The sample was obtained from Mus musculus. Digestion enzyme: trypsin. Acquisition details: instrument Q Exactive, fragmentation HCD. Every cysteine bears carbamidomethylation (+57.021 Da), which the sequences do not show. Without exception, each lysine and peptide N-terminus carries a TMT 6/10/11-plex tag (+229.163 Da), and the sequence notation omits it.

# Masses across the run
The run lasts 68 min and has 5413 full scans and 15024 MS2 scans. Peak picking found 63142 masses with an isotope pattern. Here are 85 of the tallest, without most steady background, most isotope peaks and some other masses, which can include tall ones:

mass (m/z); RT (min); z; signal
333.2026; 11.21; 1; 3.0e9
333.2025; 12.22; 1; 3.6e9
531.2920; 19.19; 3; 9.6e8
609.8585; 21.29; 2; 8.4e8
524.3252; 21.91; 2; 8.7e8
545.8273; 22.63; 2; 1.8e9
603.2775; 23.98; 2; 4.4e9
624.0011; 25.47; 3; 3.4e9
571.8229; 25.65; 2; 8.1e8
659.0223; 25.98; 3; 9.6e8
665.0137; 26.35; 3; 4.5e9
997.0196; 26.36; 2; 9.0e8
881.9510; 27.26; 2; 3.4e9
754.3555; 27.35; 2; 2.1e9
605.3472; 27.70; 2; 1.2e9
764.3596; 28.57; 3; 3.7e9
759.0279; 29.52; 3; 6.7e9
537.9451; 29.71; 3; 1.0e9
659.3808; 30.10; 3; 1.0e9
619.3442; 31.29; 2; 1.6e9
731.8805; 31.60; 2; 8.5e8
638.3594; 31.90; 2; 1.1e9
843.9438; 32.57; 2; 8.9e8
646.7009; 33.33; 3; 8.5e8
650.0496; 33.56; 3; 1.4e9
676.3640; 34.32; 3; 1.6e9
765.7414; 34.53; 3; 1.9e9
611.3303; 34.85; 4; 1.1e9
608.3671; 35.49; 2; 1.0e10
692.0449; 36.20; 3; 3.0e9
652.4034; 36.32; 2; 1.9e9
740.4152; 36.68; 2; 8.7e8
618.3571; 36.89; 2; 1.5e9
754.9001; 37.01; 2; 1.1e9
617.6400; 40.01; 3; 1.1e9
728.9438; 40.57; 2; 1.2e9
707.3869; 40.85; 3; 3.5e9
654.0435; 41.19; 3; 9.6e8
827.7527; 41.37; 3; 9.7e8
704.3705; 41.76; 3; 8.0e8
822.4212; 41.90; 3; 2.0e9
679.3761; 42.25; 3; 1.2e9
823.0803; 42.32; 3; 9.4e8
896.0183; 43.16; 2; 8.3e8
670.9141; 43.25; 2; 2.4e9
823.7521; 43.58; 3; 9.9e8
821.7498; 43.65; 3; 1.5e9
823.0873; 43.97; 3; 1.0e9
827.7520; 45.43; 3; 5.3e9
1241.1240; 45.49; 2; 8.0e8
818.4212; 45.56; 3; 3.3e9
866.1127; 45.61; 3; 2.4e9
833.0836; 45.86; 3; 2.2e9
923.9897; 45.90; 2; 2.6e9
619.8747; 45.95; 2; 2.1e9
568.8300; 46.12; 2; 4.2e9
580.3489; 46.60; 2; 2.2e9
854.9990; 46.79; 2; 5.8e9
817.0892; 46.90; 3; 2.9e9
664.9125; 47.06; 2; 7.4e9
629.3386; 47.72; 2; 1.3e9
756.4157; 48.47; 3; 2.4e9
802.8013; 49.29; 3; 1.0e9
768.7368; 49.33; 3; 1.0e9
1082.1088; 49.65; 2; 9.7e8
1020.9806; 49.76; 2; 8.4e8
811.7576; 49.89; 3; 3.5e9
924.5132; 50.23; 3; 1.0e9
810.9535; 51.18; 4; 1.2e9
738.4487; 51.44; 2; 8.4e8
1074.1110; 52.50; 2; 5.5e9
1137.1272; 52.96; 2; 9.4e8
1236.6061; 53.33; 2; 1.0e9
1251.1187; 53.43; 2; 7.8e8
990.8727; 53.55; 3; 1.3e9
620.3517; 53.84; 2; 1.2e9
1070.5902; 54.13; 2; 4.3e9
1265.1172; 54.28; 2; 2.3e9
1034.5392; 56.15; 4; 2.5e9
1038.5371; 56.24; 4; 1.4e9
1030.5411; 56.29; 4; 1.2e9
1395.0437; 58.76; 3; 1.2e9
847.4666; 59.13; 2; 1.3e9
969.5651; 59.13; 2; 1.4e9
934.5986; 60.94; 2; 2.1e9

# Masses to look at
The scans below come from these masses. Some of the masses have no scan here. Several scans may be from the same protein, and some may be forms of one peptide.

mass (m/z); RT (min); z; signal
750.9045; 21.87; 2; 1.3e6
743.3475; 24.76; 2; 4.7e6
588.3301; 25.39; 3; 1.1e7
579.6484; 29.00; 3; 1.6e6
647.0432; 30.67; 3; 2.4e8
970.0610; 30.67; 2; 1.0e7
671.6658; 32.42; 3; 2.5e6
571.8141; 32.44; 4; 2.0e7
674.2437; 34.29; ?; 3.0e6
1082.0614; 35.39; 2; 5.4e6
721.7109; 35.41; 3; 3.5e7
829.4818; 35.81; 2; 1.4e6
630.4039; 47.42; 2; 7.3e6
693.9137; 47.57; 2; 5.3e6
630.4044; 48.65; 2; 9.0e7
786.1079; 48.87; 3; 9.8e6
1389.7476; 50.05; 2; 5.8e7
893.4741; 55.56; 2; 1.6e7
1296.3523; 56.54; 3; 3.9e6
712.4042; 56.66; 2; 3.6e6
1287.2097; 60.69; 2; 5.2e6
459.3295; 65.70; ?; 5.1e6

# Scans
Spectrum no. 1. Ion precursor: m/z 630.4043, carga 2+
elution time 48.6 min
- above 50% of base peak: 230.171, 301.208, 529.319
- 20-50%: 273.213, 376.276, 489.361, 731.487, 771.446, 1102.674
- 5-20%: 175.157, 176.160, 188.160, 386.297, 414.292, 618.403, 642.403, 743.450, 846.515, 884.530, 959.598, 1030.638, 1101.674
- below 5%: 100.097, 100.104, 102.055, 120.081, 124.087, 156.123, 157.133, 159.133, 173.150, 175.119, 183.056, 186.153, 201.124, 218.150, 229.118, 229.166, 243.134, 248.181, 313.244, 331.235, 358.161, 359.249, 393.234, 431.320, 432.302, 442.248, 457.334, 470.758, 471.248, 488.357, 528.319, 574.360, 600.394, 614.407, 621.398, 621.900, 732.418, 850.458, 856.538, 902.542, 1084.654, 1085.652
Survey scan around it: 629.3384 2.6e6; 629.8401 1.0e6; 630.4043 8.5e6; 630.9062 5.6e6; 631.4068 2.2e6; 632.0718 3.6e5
Ranking: no reliable match

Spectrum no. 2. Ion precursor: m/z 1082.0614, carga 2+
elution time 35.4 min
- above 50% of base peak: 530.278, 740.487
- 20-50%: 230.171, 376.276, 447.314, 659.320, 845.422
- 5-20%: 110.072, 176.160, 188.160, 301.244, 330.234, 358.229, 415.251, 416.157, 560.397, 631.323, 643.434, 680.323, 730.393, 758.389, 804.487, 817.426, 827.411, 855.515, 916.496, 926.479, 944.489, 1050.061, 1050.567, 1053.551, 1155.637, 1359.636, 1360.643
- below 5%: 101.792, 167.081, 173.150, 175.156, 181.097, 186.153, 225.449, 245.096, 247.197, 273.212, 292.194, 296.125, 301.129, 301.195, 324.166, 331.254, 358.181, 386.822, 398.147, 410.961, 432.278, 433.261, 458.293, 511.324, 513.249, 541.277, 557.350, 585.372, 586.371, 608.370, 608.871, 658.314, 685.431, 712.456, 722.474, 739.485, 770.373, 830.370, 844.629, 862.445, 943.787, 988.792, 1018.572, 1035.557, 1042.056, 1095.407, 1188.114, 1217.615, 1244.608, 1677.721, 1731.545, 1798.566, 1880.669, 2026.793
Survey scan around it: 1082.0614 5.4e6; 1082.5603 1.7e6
Ranking:
- QGDEVSVHYDPM(ox)IAK [very high]
Protein: Methylcrotonoyl-CoA carboxylase subunit alpha, mitochondrial (Mccc1, Q99MR8)
Matched peaks:
740.487	y5-CH4SO+
530.278	b3+
230.171	cleaved tag
376.276	y1+
447.314	y2+
659.320	b4+
845.422	b6+
758.389	b5+
944.489	b7+
1360.643	b10+ M+1
1359.636	b10+
926.479	b7-H2O+
827.411	b6-H2O+
110.072	imm(H)
358.229	b1+
560.397	y3+
916.496	a7+
804.487	y5+
1050.567	p-CH4SO++ M+1
855.515	y6-CH4SO+
680.323	b10++
330.234	a1+
730.393	a5+
631.323	a4+
817.426	y12++
415.251	b2+
643.434	y4-CH4SO+
1155.637	y8-CH4SO+
416.157	internal HYD
1050.061	p-CH4SO++
1018.572	y7-CH4SO+
541.277	b8++
301.129	internal HY
245.096	internal PM(ox)
358.181	internal PM(ox)I
1244.608	b9+
324.166	internal SVH
513.249	b3-NH3+

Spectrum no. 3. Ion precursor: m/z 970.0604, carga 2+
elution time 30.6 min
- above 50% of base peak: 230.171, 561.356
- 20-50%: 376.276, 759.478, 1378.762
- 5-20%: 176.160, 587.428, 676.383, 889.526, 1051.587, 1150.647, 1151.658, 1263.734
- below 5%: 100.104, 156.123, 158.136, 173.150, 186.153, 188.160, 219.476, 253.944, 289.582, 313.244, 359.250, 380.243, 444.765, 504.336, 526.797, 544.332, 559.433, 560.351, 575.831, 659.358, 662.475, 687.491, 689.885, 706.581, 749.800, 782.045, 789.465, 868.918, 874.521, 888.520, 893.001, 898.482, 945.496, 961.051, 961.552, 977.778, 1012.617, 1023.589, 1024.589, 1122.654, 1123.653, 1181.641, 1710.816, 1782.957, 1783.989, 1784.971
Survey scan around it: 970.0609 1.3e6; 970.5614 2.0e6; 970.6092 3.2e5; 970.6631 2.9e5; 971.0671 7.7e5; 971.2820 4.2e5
Ranking:
- KGDEYVIN(deam)GQK [very high]
Protein: Medium-chain specific acyl-CoA dehydrogenase, mitochondrial (Acadm, P45952)
Matched peaks:
561.356	y3+
230.171	cleaved tag
759.478	b3+
376.276	y1+
1378.762	b8+
676.383	y4+
1051.587	b5+
587.428	b1+
1151.658	b6+ M+1
1150.647	b6+
1263.734	b7+
689.885	b8++
888.520	b4+
559.433	a1+
1122.654	a6+
961.552	p-NH3++
504.336	y2+
659.358	y4-NH3+
789.465	y5+
1023.589	a5+
575.831	b6++
961.051	p-H2O++
544.332	y3-NH3+
359.250	y1-NH3+

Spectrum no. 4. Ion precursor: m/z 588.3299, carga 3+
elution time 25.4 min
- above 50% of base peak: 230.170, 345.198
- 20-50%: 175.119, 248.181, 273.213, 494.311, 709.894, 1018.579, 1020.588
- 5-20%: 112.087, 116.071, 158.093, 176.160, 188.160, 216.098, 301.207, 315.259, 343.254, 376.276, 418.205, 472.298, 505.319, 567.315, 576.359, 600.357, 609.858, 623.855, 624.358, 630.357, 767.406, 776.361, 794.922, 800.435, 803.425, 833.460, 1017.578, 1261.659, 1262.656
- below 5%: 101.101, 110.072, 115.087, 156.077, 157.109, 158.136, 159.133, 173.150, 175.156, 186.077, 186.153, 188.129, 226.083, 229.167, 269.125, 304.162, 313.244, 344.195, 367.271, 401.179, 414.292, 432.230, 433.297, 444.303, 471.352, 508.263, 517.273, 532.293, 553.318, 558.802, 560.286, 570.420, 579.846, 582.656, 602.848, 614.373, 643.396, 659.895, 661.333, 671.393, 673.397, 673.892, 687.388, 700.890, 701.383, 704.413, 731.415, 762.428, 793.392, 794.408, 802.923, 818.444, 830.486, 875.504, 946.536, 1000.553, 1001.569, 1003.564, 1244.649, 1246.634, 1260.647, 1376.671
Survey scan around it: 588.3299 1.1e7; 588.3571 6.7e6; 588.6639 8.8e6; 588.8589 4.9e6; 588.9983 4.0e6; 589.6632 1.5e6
Ranking:
- N(deam)SQTDKLVNER [very high]
Protein: Sodium/potassium-transporting ATPase subunit alpha-2 (Atp1a2, Q6PIE5)
Matched peaks:
230.170	cleaved tag
345.198	b1+
175.119	y1+
709.894	y10++
494.311	y6++
567.315	b6++
776.361	b5+
624.358	b7++ M+1
623.855	b7++
158.093	y1-NH3+
112.087	imm(R-NH3)
418.205	y3+
630.357	y5+
304.162	y2+
401.179	y3-NH3+
517.273	y4+
432.230	b2+
582.656	p-NH3+++
560.286	b3+
673.397	b8++
532.293	a3+
701.383	y10-NH3++
157.109	y1-H2O+
700.890	y10-H2O++
661.333	b4+
558.802	b6-NH3++
570.420	internal KLV

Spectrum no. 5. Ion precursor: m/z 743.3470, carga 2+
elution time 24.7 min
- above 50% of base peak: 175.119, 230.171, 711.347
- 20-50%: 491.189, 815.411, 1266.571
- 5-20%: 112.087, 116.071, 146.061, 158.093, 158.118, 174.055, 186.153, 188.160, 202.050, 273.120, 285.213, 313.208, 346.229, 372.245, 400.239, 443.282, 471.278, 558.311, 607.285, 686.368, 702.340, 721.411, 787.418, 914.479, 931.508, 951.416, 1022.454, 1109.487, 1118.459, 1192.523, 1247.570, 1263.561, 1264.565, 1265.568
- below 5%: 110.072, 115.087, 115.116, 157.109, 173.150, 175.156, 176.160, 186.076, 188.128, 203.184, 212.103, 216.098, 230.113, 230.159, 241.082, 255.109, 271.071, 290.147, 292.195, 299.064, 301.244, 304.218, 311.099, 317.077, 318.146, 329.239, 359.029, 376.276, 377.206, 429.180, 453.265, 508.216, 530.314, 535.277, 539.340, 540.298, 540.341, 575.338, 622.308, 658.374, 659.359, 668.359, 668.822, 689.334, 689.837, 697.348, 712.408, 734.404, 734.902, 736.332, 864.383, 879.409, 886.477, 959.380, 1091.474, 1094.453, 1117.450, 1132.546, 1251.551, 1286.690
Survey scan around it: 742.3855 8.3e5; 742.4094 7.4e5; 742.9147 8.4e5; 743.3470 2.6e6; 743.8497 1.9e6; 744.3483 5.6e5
Ranking:
- M(ox)SASQEVW(diox)DR [high]
Protein: Cardiomyopathy-associated protein 5 (Cmya5, Q70KF4)
Matched peaks:
711.347	p-CH4SO++
175.119	y1+
230.171	cleaved tag
491.189	y3-NH3+
815.411	b6-CH4SO+
607.285	y4+
686.368	b5-CH4SO+
158.093	y1-NH3+
471.278	b3-CH4SO+
1022.454	y8+
558.311	b4-CH4SO+
400.239	b2-CH4SO+
1247.570	b9-CH4SO+
1109.487	y9+
914.479	b7-CH4SO+
112.087	imm(R-NH3)
273.120	y2-NH3+
951.416	y7+
290.147	y2+
157.109	y1-H2O+
864.383	y6+
377.206	b1+
736.332	y5+
508.216	y3+
622.308	b4+
1132.546	b8-CH4SO+
879.409	b6+
535.277	b3+
1091.474	y9-H2O+

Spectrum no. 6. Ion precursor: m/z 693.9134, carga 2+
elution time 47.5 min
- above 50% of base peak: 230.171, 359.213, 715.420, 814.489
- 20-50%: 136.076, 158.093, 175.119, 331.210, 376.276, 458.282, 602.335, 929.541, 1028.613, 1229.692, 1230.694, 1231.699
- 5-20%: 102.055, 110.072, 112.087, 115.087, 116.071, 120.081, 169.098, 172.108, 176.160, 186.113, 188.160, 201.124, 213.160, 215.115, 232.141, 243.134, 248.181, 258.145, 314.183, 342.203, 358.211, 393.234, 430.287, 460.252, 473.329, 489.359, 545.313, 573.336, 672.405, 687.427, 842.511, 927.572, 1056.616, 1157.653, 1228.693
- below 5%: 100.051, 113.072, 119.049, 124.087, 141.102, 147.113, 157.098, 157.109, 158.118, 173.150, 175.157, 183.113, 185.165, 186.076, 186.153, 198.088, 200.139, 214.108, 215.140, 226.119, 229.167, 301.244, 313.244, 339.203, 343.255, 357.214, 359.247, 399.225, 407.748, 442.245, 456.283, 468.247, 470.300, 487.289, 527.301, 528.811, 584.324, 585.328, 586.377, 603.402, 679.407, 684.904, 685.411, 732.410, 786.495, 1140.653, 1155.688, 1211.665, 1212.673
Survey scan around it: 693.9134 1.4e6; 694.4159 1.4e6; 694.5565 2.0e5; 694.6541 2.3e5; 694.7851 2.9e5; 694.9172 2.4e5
Ranking:
- EVSGIVLEVGR [very high]
Protein: Quinone oxidoreductase-like protein 1 (Cryzl1, Q921W4)
Matched peaks:
230.171	cleaved tag
359.213	b1+
715.420	b5+
814.489	b6+
175.119	y1+
331.210	y3+
602.335	b4+
1028.613	y10+
458.282	b2+
158.093	y1-NH3+
929.541	y9+
215.115	y2-NH3+
1056.616	b8+
687.427	a5+
927.572	b7+
430.287	a2+
545.313	b3+
243.134	internal LE
314.183	y3-NH3+
842.511	y8+
232.141	y2+
112.087	imm(R-NH3)
573.336	y5+
102.055	imm(E)
672.405	y6+
460.252	y4+
342.203	internal VLE
213.160	internal IV
258.145	internal SGI
685.411	p-H2O++ M+1
357.214	internal VSGI
786.495	a6+
185.165	internal IV-CO
684.904	p-H2O++
157.109	y1-H2O+
442.245	y4-H2O+
157.098	internal VG
527.301	b3-H2O+
215.140	internal LE-CO
584.324	b4-H2O+
1155.688	b9+
399.225	internal LEVG

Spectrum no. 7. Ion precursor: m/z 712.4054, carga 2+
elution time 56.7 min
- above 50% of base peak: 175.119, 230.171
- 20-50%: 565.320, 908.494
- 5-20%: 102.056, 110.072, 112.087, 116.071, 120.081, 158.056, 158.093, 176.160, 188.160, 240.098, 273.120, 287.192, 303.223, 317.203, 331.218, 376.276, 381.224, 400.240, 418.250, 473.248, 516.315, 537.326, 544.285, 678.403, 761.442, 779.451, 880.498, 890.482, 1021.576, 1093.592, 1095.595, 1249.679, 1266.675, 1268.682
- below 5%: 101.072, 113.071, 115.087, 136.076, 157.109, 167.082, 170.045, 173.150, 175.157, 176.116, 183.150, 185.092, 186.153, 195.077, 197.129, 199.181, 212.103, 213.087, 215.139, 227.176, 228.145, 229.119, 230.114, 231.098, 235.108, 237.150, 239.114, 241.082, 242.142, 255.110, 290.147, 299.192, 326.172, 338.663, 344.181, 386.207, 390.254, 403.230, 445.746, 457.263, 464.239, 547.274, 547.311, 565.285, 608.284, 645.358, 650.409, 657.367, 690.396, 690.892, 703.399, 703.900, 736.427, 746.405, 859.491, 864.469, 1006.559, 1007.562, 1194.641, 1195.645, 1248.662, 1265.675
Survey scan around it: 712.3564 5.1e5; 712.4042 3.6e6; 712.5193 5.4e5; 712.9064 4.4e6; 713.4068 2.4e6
Ranking:
- TSFLTELIDR [very high]
Protein: Serine/threonine-protein kinase 25 (Stk25, Q9Z2W1)
Matched peaks:
175.119	y1+
230.171	cleaved tag
908.494	b6+
565.320	b3+
516.315	y4+
678.403	b4+
418.250	b2+
158.093	y1-NH3+
331.218	b1+
303.223	a1+
273.120	y2-NH3+
102.056	imm(E)
537.326	a3+
779.451	b5+
1021.576	b7+
400.240	b2-H2O+
120.081	imm(F)
112.087	imm(R-NH3)
761.442	b5-H2O+
890.482	b6-H2O+
1093.592	y9+
1249.679	b9+
880.498	a6+
231.098	internal TE
157.109	y1-H2O+
213.087	internal TE-H2O
197.129	internal LT-H2O
199.181	internal LI-CO
547.311	b3-H2O+
746.405	y6+
344.181	internal LTE
390.254	a2+
215.139	internal LT
1007.562	y8+ M+1
290.147	y2+
386.207	y3-NH3+
859.491	y7+
1006.559	y8+
650.409	a4+
645.358	y5+
235.108	internal SF
457.263	internal LTEL
227.176	internal LI
703.399	p-H2O++
326.172	internal LTE-H2O
229.119	internal ID
403.230	y3+

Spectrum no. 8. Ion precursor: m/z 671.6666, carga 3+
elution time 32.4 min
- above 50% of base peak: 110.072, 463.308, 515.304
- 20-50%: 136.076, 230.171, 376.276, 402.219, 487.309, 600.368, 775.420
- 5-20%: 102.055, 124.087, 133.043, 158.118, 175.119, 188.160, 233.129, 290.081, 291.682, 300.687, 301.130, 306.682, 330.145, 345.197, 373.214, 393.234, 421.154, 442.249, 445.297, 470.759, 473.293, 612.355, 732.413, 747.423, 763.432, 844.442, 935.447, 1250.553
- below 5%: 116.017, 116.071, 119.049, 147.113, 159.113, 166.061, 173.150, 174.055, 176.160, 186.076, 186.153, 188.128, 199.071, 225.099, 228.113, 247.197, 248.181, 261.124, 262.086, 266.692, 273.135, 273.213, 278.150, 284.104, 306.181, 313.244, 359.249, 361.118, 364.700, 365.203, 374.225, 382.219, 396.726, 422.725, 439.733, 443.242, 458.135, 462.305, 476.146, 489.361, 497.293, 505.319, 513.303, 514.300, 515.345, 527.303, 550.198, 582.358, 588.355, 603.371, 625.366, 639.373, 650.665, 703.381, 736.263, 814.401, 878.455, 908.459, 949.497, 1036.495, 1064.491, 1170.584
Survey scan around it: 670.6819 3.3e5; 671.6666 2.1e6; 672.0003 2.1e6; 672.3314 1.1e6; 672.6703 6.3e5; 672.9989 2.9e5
Ranking:
- DGLPYCEADYHSK [very high]
Protein: Actin-binding LIM protein 2 (Ablim2, Q8BL65)
Matched peaks:
515.304	b3+
463.308	y2+
110.072	imm(H)
230.171	cleaved tag
376.276	y1+
487.309	a3+
136.076	imm(Y)
402.219	b2+
775.420	b5+
600.368	y3+
291.682	y3-H2O++
300.687	y3++
133.043	imm(C(cam))
301.130	internal YH
345.197	b1+
747.423	a5+
233.129	internal PY-CO
1250.553	b9+
763.432	y4+
445.297	y2-H2O+
290.081	internal CE
421.154	internal PYC
612.355	b4+
935.447	b6+
102.055	imm(E)
373.214	y4-H2O++
736.263	internal PYCEAD
225.099	internal HS
261.124	internal PY
476.146	internal CEAD
878.455	y5+
374.225	a2+
582.358	y3-H2O+
1064.491	b7+
382.219	y4++
361.118	internal CEA
550.198	internal PYCE
273.135	internal YH-CO
949.497	y6+
1036.495	a7+
262.086	internal CE-CO
359.249	y1-NH3+
497.293	b3-H2O+
439.733	y5++

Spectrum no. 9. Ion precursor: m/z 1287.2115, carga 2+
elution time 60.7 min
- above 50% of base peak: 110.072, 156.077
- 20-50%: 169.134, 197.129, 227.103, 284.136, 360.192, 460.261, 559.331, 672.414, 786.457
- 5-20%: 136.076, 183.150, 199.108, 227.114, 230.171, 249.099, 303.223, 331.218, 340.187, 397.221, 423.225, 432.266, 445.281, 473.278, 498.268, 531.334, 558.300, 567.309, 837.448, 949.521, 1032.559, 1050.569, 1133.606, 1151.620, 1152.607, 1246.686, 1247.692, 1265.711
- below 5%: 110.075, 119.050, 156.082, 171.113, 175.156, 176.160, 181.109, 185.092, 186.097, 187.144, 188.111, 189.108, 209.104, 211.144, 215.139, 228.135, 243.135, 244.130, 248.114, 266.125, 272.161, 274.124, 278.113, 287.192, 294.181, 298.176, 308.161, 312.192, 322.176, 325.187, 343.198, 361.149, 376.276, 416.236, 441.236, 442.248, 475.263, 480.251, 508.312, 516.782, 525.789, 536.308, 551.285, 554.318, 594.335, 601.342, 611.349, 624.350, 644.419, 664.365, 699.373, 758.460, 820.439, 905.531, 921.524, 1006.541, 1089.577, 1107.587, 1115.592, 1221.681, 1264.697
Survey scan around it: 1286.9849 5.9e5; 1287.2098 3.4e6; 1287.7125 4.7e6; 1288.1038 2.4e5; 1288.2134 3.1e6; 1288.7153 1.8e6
Ranking:
- TEVLNYTTIPVYLPEITIGAH [very high]
Protein: NADH dehydrogenase [ubiquinone] 1 alpha subcomplex subunit 10, mitochondrial (Ndufa10, Q99LC3)
Matched peaks:
156.077	y1+
110.072	imm(H)
460.261	b2+
227.103	internal PE
559.331	b3+
786.457	b5+
197.129	internal PV
284.136	y3+
672.414	b4+
360.192	internal PVY
169.134	internal PV-CO
136.076	imm(Y)
340.187	internal LPE
199.108	internal PE-CO
230.171	cleaved tag
949.521	b6+
1133.606	b8-H2O+
331.218	b1+
432.266	a2+
227.114	y2+
531.334	a3+
1247.692	b9-H2O+ M+1
397.221	y4+
1050.569	b7+
1246.686	b9-H2O+
1151.620	b8+
498.268	y5+
473.278	internal IPVY
1032.559	b7-H2O+
1265.711	b9+ M+1
837.448	y8+
303.223	a1+
183.150	internal IP-CO
187.144	internal TI-CO
611.349	y6+
1264.697	b9+
211.144	internal IP
215.139	internal TI
272.161	internal TIG
209.104	y2-H2O+
921.524	a6+
758.460	a5+
312.192	internal TIP
441.236	internal PEIT
699.373	internal PVYLPE
554.318	internal PEITI
266.125	y3-H2O+
294.181	internal TIP-H2O
442.248	b2-H2O+
343.198	internal TIGA
278.113	internal NY
322.176	internal LPE-H2O
243.135	internal EI
644.419	a4+
228.135	internal LN
171.113	internal IG

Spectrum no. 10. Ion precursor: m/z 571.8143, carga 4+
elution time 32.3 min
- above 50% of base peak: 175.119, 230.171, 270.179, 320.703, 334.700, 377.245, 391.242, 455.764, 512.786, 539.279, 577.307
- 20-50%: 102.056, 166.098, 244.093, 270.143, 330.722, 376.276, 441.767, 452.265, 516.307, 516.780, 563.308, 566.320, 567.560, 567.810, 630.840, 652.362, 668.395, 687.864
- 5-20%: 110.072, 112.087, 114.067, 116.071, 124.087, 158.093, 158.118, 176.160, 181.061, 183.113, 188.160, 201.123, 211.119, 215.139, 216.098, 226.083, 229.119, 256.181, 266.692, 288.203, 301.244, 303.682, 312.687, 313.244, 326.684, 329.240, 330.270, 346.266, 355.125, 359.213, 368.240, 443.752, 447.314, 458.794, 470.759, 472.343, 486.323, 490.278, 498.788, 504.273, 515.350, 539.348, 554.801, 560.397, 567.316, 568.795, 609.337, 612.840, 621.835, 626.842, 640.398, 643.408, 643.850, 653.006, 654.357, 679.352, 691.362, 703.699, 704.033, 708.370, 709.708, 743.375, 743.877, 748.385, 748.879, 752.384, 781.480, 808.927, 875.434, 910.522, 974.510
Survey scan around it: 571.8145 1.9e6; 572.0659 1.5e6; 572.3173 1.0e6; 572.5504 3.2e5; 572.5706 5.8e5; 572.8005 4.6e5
Ranking: not identified

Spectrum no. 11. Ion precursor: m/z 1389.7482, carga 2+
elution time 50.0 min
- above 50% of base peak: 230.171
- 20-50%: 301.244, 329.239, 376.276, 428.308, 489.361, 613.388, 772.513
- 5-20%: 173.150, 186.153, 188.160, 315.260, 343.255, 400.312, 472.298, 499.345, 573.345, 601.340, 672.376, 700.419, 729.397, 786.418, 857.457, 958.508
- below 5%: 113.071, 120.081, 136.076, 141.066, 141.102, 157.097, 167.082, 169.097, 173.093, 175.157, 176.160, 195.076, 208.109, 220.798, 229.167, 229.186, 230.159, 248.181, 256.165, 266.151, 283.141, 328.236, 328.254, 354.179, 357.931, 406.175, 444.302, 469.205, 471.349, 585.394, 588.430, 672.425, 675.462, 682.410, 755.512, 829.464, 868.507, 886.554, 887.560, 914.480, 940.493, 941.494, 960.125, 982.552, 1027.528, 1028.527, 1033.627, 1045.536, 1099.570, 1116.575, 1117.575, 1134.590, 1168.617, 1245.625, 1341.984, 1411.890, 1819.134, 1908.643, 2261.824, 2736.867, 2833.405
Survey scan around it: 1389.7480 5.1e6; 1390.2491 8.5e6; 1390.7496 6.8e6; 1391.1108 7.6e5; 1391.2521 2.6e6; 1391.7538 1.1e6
Ranking:
- VVANSPANADYQ(deam)ERFNPSVLK [moderate]
- VVANSPANADYQERFNPSVLK picked at isotope +1 [very low]
Protein: Isoform 2 of LIM domain-binding protein 3 (Ldb3, Q9JKS4-2) (or a close relative)
Matched peaks, taking the likeliest candidate:
230.171	cleaved tag
329.239	b1+
376.276	y1+
428.308	b2+
301.244	a1+
772.513	y5+
489.361	y2+
613.388	b4+
499.345	b3+
700.419	b5+
400.312	a2+
672.425	a5+
1033.627	y7+
283.141	internal PAN
982.552	b8+
588.430	y3+
682.410	b5-H2O+
887.560	y6+ M+1
471.349	a3+
886.554	y6+
136.076	imm(Y)
868.507	b7+
469.205	internal PANAD
141.102	internal PA-CO
585.394	a4+
120.081	imm(F)
1168.617	b10+
169.097	internal PA
675.462	y4+
354.179	internal PANA

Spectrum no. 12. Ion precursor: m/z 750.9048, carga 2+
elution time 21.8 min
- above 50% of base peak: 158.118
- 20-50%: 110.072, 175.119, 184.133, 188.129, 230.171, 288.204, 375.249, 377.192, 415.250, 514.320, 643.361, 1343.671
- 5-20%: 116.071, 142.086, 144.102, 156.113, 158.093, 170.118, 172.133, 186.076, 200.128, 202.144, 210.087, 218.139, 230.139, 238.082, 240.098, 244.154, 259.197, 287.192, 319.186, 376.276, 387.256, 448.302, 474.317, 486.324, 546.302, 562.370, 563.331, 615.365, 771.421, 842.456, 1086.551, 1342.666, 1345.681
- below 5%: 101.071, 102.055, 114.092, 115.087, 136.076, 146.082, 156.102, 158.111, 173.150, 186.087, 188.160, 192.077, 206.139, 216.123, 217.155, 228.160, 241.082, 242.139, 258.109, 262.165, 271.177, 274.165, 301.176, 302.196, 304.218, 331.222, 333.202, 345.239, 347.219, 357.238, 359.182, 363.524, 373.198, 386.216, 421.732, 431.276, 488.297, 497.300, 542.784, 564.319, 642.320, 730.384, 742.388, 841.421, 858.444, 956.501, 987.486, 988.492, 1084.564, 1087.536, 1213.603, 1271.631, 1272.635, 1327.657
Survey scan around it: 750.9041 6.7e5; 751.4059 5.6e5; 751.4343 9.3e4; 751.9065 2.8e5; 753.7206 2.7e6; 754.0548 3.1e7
Ranking:
- GQVEQANQELR [very high]
Protein: Laminin subunit beta-2 (Lamb2, Q61292)
Matched peaks:
288.204	y2+
175.119	y1+
230.171	cleaved tag
415.250	b2+
514.320	b3+
643.361	b4+
287.192	b1+
771.421	b5+
158.093	y1-NH3+
486.324	a3+
842.456	b6+
387.256	a2+
615.365	a4+
1086.551	y9+
259.197	a1+
271.177	y2-NH3+
730.384	y6+
858.444	y7+
956.501	b7+
988.492	y8+ M+1
642.320	y5-NH3+
1213.603	b9+
742.388	p-NH3++
987.486	y8+
102.055	imm(E)
101.071	imm(Q)
841.421	y7-NH3+
1084.564	b8+

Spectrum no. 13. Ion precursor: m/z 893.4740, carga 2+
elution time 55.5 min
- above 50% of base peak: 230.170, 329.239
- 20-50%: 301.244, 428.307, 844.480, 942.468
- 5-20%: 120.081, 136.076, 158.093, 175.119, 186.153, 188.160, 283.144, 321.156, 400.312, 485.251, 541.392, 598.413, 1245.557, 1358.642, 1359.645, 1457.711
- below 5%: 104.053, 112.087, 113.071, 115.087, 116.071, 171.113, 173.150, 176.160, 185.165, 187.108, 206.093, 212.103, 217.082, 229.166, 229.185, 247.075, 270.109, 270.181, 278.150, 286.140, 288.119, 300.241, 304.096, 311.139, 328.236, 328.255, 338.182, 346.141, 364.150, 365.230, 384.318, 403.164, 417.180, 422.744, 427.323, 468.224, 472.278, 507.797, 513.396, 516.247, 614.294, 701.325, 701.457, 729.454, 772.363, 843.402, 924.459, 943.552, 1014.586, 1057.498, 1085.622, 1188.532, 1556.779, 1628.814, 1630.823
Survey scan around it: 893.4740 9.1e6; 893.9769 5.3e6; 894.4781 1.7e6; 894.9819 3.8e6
Ranking:
- VVIGMDVAASEFYR [very high]
Protein: Beta-enolase (Eno3, P21550) (or a close relative)
Matched peaks:
230.170	cleaved tag
329.239	b1+
428.307	b2+
301.244	a1+
844.480	b6+
942.468	y8+
175.119	y1+
541.392	b3+
485.251	y3+
598.413	b4+
400.312	a2+
1245.557	y11+
136.076	imm(Y)
1359.645	y12+ M+1
321.156	y2-NH3+
1457.711	y13+
1358.642	y12+
120.081	imm(F)
158.093	y1-NH3+
283.144	internal FY-CO
943.552	b7+
1014.586	b8+
468.224	y3-NH3+
843.402	y7+
729.454	b5+
417.180	internal IGMD
513.396	a3+
304.096	internal GMD
1057.498	y9+
338.182	y2+
772.363	y6+
217.082	internal SE
364.150	internal SEF
701.325	y5+
112.087	imm(R-NH3)
1085.622	b9+
311.139	internal FY
1188.532	y10+
270.181	internal VIG
270.109	internal ASE-H2O
614.294	y4+
247.075	internal MD
104.053	imm(M)
171.113	internal IG
924.459	y8-H2O+
403.164	internal GMDV
701.457	a5+
288.119	internal ASE
286.140	internal DVA
346.141	internal MDV

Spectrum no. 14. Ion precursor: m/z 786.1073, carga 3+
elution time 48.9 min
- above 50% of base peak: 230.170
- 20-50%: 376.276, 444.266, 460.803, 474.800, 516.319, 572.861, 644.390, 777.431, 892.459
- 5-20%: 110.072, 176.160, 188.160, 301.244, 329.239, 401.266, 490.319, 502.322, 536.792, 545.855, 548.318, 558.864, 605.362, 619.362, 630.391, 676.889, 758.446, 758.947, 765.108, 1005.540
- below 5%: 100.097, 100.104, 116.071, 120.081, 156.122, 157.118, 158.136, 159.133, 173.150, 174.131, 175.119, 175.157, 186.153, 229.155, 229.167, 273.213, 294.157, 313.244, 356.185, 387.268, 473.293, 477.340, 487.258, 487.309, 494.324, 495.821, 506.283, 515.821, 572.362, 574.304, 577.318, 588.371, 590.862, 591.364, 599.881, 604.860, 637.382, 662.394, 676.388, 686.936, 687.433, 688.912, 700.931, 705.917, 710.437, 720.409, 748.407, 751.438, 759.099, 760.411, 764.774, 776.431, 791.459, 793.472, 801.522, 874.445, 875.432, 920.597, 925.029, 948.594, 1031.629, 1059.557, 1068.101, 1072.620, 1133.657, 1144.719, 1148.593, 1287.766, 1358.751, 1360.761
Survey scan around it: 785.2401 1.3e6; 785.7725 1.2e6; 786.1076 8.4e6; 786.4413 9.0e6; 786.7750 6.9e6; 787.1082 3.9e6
Ranking:
- VDKFM(ox)IE(me)LDGTENK [high]
Protein: Beta-enolase (Eno3, P21550)
Matched peaks:
230.170	cleaved tag
777.431	y5+
444.266	b2+
892.459	y6+
474.800	b4++
376.276	y1+
490.319	y2+
301.244	a1+
619.362	y3+
548.318	b5++
329.239	b1+
401.266	b3++
1005.540	y7+
676.889	b7++ M+1
605.362	b6++ M+1
720.409	y4+
676.388	b7++
473.293	y2-NH3+
604.860	b6++
875.432	y6-NH3+
1031.629	b5-CH4SO+
120.081	imm(F)
1144.719	b6-CH4SO+
764.774	p-CH4SO+++
760.411	y5-NH3+
920.597	a4+
948.594	b4+
801.522	b3+
874.445	y6-H2O+
1148.593	y8+
1287.766	b7-CH4SO+

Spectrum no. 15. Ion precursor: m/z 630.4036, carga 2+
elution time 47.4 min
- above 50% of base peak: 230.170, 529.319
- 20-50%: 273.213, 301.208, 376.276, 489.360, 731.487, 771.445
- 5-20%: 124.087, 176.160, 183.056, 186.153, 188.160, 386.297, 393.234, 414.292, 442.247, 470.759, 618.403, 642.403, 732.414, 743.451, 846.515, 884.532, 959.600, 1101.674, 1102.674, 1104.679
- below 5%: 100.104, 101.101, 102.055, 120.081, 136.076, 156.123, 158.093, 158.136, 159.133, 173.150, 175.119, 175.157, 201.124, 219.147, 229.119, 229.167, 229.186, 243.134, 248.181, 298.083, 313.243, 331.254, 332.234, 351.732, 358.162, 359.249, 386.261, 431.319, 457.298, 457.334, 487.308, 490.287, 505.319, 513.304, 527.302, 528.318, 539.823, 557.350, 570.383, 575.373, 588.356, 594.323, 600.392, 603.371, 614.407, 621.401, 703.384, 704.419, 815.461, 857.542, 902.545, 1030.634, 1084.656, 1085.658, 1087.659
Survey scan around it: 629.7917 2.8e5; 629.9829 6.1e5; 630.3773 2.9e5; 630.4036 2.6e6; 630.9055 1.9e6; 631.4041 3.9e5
Ranking: no confident match

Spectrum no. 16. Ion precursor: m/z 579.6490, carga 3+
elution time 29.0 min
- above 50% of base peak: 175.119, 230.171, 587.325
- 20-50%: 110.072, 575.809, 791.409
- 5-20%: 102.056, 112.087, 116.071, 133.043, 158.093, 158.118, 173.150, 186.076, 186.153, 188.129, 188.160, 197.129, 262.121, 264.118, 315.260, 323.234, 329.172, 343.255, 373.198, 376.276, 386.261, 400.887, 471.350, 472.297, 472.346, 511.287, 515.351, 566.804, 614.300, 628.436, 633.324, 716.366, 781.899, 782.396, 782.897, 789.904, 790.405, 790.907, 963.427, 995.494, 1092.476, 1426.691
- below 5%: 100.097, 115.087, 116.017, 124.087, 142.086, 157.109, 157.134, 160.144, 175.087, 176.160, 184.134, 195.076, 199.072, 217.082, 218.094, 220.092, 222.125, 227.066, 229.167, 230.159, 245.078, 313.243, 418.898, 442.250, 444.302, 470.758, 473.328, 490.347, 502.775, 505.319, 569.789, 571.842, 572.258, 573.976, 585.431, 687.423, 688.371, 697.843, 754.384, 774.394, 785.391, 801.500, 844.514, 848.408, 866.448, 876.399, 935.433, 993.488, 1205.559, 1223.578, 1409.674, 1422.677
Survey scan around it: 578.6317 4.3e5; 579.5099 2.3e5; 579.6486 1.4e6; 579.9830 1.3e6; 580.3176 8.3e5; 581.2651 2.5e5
Ranking:
- LEDECSELKR [very high]
Protein: Myosin-7 (Myh7, Q91Z83)
Matched peaks:
230.171	cleaved tag
587.325	b3+
175.119	y1+
575.809	y7++
716.366	b4+
102.056	imm(E)
343.255	b1+
472.297	b2+
511.287	y6++
323.234	y3++
515.351	y2-NH3+
133.043	imm(C(cam))
315.260	a1+
112.087	imm(R-NH3)
158.093	y1-NH3+
566.804	y7-H2O++
633.324	y8++
1092.476	b7+
628.436	y3-NH3+
963.427	b6+
876.399	b5+
697.843	y9++
444.302	a2+
573.976	p-NH3+++
157.109	y1-H2O+
844.514	y5-NH3+
1205.559	b8+
688.371	a4+
502.775	y6-NH3++
935.433	a6+
848.408	a5+
687.423	internal SELK

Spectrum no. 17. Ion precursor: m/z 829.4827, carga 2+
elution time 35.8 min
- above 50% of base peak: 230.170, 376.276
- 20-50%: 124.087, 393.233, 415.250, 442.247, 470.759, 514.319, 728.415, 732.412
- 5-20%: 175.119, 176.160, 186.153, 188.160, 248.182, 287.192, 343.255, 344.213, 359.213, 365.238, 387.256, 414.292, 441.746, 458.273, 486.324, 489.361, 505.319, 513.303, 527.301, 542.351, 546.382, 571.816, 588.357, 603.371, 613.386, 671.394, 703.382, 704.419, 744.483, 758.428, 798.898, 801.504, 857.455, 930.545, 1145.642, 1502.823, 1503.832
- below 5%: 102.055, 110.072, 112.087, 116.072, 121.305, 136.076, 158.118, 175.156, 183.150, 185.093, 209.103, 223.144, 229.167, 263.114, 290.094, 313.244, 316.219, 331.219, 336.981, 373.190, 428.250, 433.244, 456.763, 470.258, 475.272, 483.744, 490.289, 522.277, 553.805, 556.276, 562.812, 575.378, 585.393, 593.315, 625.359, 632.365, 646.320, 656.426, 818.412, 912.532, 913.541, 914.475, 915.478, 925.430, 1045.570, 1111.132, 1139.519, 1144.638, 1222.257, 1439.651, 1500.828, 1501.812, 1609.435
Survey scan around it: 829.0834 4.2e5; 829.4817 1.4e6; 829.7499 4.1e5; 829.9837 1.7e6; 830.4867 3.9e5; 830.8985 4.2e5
Ranking:
- GGAVVDEGPTGIK [very high]
Protein: Monocarboxylate transporter 4 (Slc16a3, P57787)
Matched peaks:
230.170	cleaved tag
376.276	y1+
415.250	b3+
728.415	b6+
514.319	b4+
387.256	a3+
344.213	b2+
486.324	a4+
801.504	y6+
489.361	y2+
613.386	b5+
546.382	y3+
857.455	b7+
744.483	y5+
287.192	b1+
930.545	y7+
1045.570	y8+
316.219	a2+
914.475	b8+
585.393	a5+
1144.638	y9+
912.532	y7-H2O+
102.055	imm(E)

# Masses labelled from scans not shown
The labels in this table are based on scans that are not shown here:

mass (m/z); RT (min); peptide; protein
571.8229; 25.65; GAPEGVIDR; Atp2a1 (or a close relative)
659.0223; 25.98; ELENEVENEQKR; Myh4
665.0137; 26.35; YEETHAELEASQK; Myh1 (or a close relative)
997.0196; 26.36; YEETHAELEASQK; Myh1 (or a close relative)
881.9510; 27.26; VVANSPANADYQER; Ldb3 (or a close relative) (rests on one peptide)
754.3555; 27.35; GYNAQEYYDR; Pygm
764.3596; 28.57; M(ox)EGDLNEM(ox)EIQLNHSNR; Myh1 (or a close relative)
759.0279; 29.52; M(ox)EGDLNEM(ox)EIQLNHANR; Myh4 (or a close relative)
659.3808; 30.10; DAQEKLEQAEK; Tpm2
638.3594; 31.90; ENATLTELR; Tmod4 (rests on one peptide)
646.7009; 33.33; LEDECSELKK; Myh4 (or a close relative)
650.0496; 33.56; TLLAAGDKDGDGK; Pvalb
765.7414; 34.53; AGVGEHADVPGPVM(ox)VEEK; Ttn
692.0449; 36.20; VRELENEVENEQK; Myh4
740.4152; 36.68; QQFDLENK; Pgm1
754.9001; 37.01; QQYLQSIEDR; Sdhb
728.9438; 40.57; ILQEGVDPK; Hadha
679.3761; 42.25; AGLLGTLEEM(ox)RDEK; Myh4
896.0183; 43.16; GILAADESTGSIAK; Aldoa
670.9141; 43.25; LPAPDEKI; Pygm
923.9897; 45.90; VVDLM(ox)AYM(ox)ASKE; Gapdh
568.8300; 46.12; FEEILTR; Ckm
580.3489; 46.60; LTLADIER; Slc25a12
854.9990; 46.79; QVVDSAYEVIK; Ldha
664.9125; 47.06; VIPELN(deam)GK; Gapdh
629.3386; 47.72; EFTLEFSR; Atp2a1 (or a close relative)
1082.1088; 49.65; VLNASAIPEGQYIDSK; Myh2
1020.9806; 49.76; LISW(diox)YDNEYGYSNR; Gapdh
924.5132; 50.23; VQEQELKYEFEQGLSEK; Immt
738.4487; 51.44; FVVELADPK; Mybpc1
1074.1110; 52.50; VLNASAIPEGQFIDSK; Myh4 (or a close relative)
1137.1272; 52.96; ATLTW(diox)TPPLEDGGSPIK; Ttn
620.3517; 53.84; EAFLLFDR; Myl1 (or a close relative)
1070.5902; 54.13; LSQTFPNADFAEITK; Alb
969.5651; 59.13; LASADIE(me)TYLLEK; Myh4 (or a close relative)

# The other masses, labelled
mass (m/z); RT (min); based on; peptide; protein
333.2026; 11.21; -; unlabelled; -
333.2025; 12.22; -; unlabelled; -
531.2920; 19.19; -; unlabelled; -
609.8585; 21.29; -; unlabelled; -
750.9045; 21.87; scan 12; GQVEQANQELR; Lamb2
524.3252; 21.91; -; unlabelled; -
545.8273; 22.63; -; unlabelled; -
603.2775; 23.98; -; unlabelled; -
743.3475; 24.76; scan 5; M(ox)SASQEVW(diox)DR; Cmya5
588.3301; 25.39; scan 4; N(deam)SQTDKLVNER; Atp1a2
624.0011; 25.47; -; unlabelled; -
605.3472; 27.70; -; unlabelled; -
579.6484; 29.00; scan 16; LEDECSELKR; Myh7
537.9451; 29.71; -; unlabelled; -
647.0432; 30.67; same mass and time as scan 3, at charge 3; KGDEYVIN(deam)GQK; Acadm
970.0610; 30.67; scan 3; KGDEYVIN(deam)GQK; Acadm
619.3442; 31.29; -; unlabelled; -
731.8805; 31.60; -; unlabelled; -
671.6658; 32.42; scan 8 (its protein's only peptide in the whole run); DGLPYCEADYHSK; Ablim2 (rests on one peptide)
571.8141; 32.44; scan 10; unlabelled; -
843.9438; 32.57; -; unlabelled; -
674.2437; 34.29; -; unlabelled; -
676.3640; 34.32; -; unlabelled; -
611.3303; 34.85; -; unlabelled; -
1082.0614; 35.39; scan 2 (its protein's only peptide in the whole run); QGDEVSVHYDPM(ox)IAK; Mccc1 (rests on one peptide)
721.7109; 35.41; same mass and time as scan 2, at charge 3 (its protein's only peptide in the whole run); QGDEVSVHYDPM(ox)IAK; Mccc1 (rests on one peptide)
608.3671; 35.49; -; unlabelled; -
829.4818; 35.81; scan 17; GGAVVDEGPTGIK; Slc16a3
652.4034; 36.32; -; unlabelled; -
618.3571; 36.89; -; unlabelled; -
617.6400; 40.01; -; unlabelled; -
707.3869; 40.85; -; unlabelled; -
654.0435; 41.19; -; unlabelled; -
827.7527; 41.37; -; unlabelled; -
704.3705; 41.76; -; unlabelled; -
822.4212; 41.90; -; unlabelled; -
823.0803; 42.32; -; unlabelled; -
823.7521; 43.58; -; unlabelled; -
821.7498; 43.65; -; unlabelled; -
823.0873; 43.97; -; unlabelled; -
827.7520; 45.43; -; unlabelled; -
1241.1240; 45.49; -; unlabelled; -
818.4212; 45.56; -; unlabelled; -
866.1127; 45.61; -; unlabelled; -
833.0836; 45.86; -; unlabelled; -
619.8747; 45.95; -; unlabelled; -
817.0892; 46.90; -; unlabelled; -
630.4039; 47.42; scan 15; unlabelled; -
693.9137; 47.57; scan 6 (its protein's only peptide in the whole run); EVSGIVLEVGR; Cryzl1 (rests on one peptide)
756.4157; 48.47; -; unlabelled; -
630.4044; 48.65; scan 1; unlabelled; -
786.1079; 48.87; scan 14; VDKFM(ox)IE(me)LDGTENK; Eno3
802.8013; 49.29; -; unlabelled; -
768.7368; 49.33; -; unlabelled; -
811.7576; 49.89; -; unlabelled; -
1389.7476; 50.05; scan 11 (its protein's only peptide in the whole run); VVANSPANADYQ(deam)ERFNPSVLK (uncertain); Ldb3 (or a close relative) (rests on one peptide)
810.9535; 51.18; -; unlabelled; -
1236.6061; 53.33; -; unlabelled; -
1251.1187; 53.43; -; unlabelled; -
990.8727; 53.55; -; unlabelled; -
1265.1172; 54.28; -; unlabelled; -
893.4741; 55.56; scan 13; VVIGMDVAASEFYR; Eno3 (or a close relative)
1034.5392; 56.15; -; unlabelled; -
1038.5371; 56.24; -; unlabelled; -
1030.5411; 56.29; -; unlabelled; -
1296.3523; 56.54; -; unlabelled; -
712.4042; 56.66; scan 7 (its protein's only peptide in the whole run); TSFLTELIDR; Stk25 (rests on one peptide)
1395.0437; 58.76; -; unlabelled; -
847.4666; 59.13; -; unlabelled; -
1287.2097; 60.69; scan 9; TEVLNYTTIPVYLPEITIGAH; Ndufa10
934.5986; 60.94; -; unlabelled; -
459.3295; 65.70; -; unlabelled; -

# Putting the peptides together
- Scans 13 and 14: 2 peptides of Beta-enolase (Eno3, P21550). These scans cover residues 90-103 and 240-253 of its 434 residues. 1 of the peptides could also come from a close relative.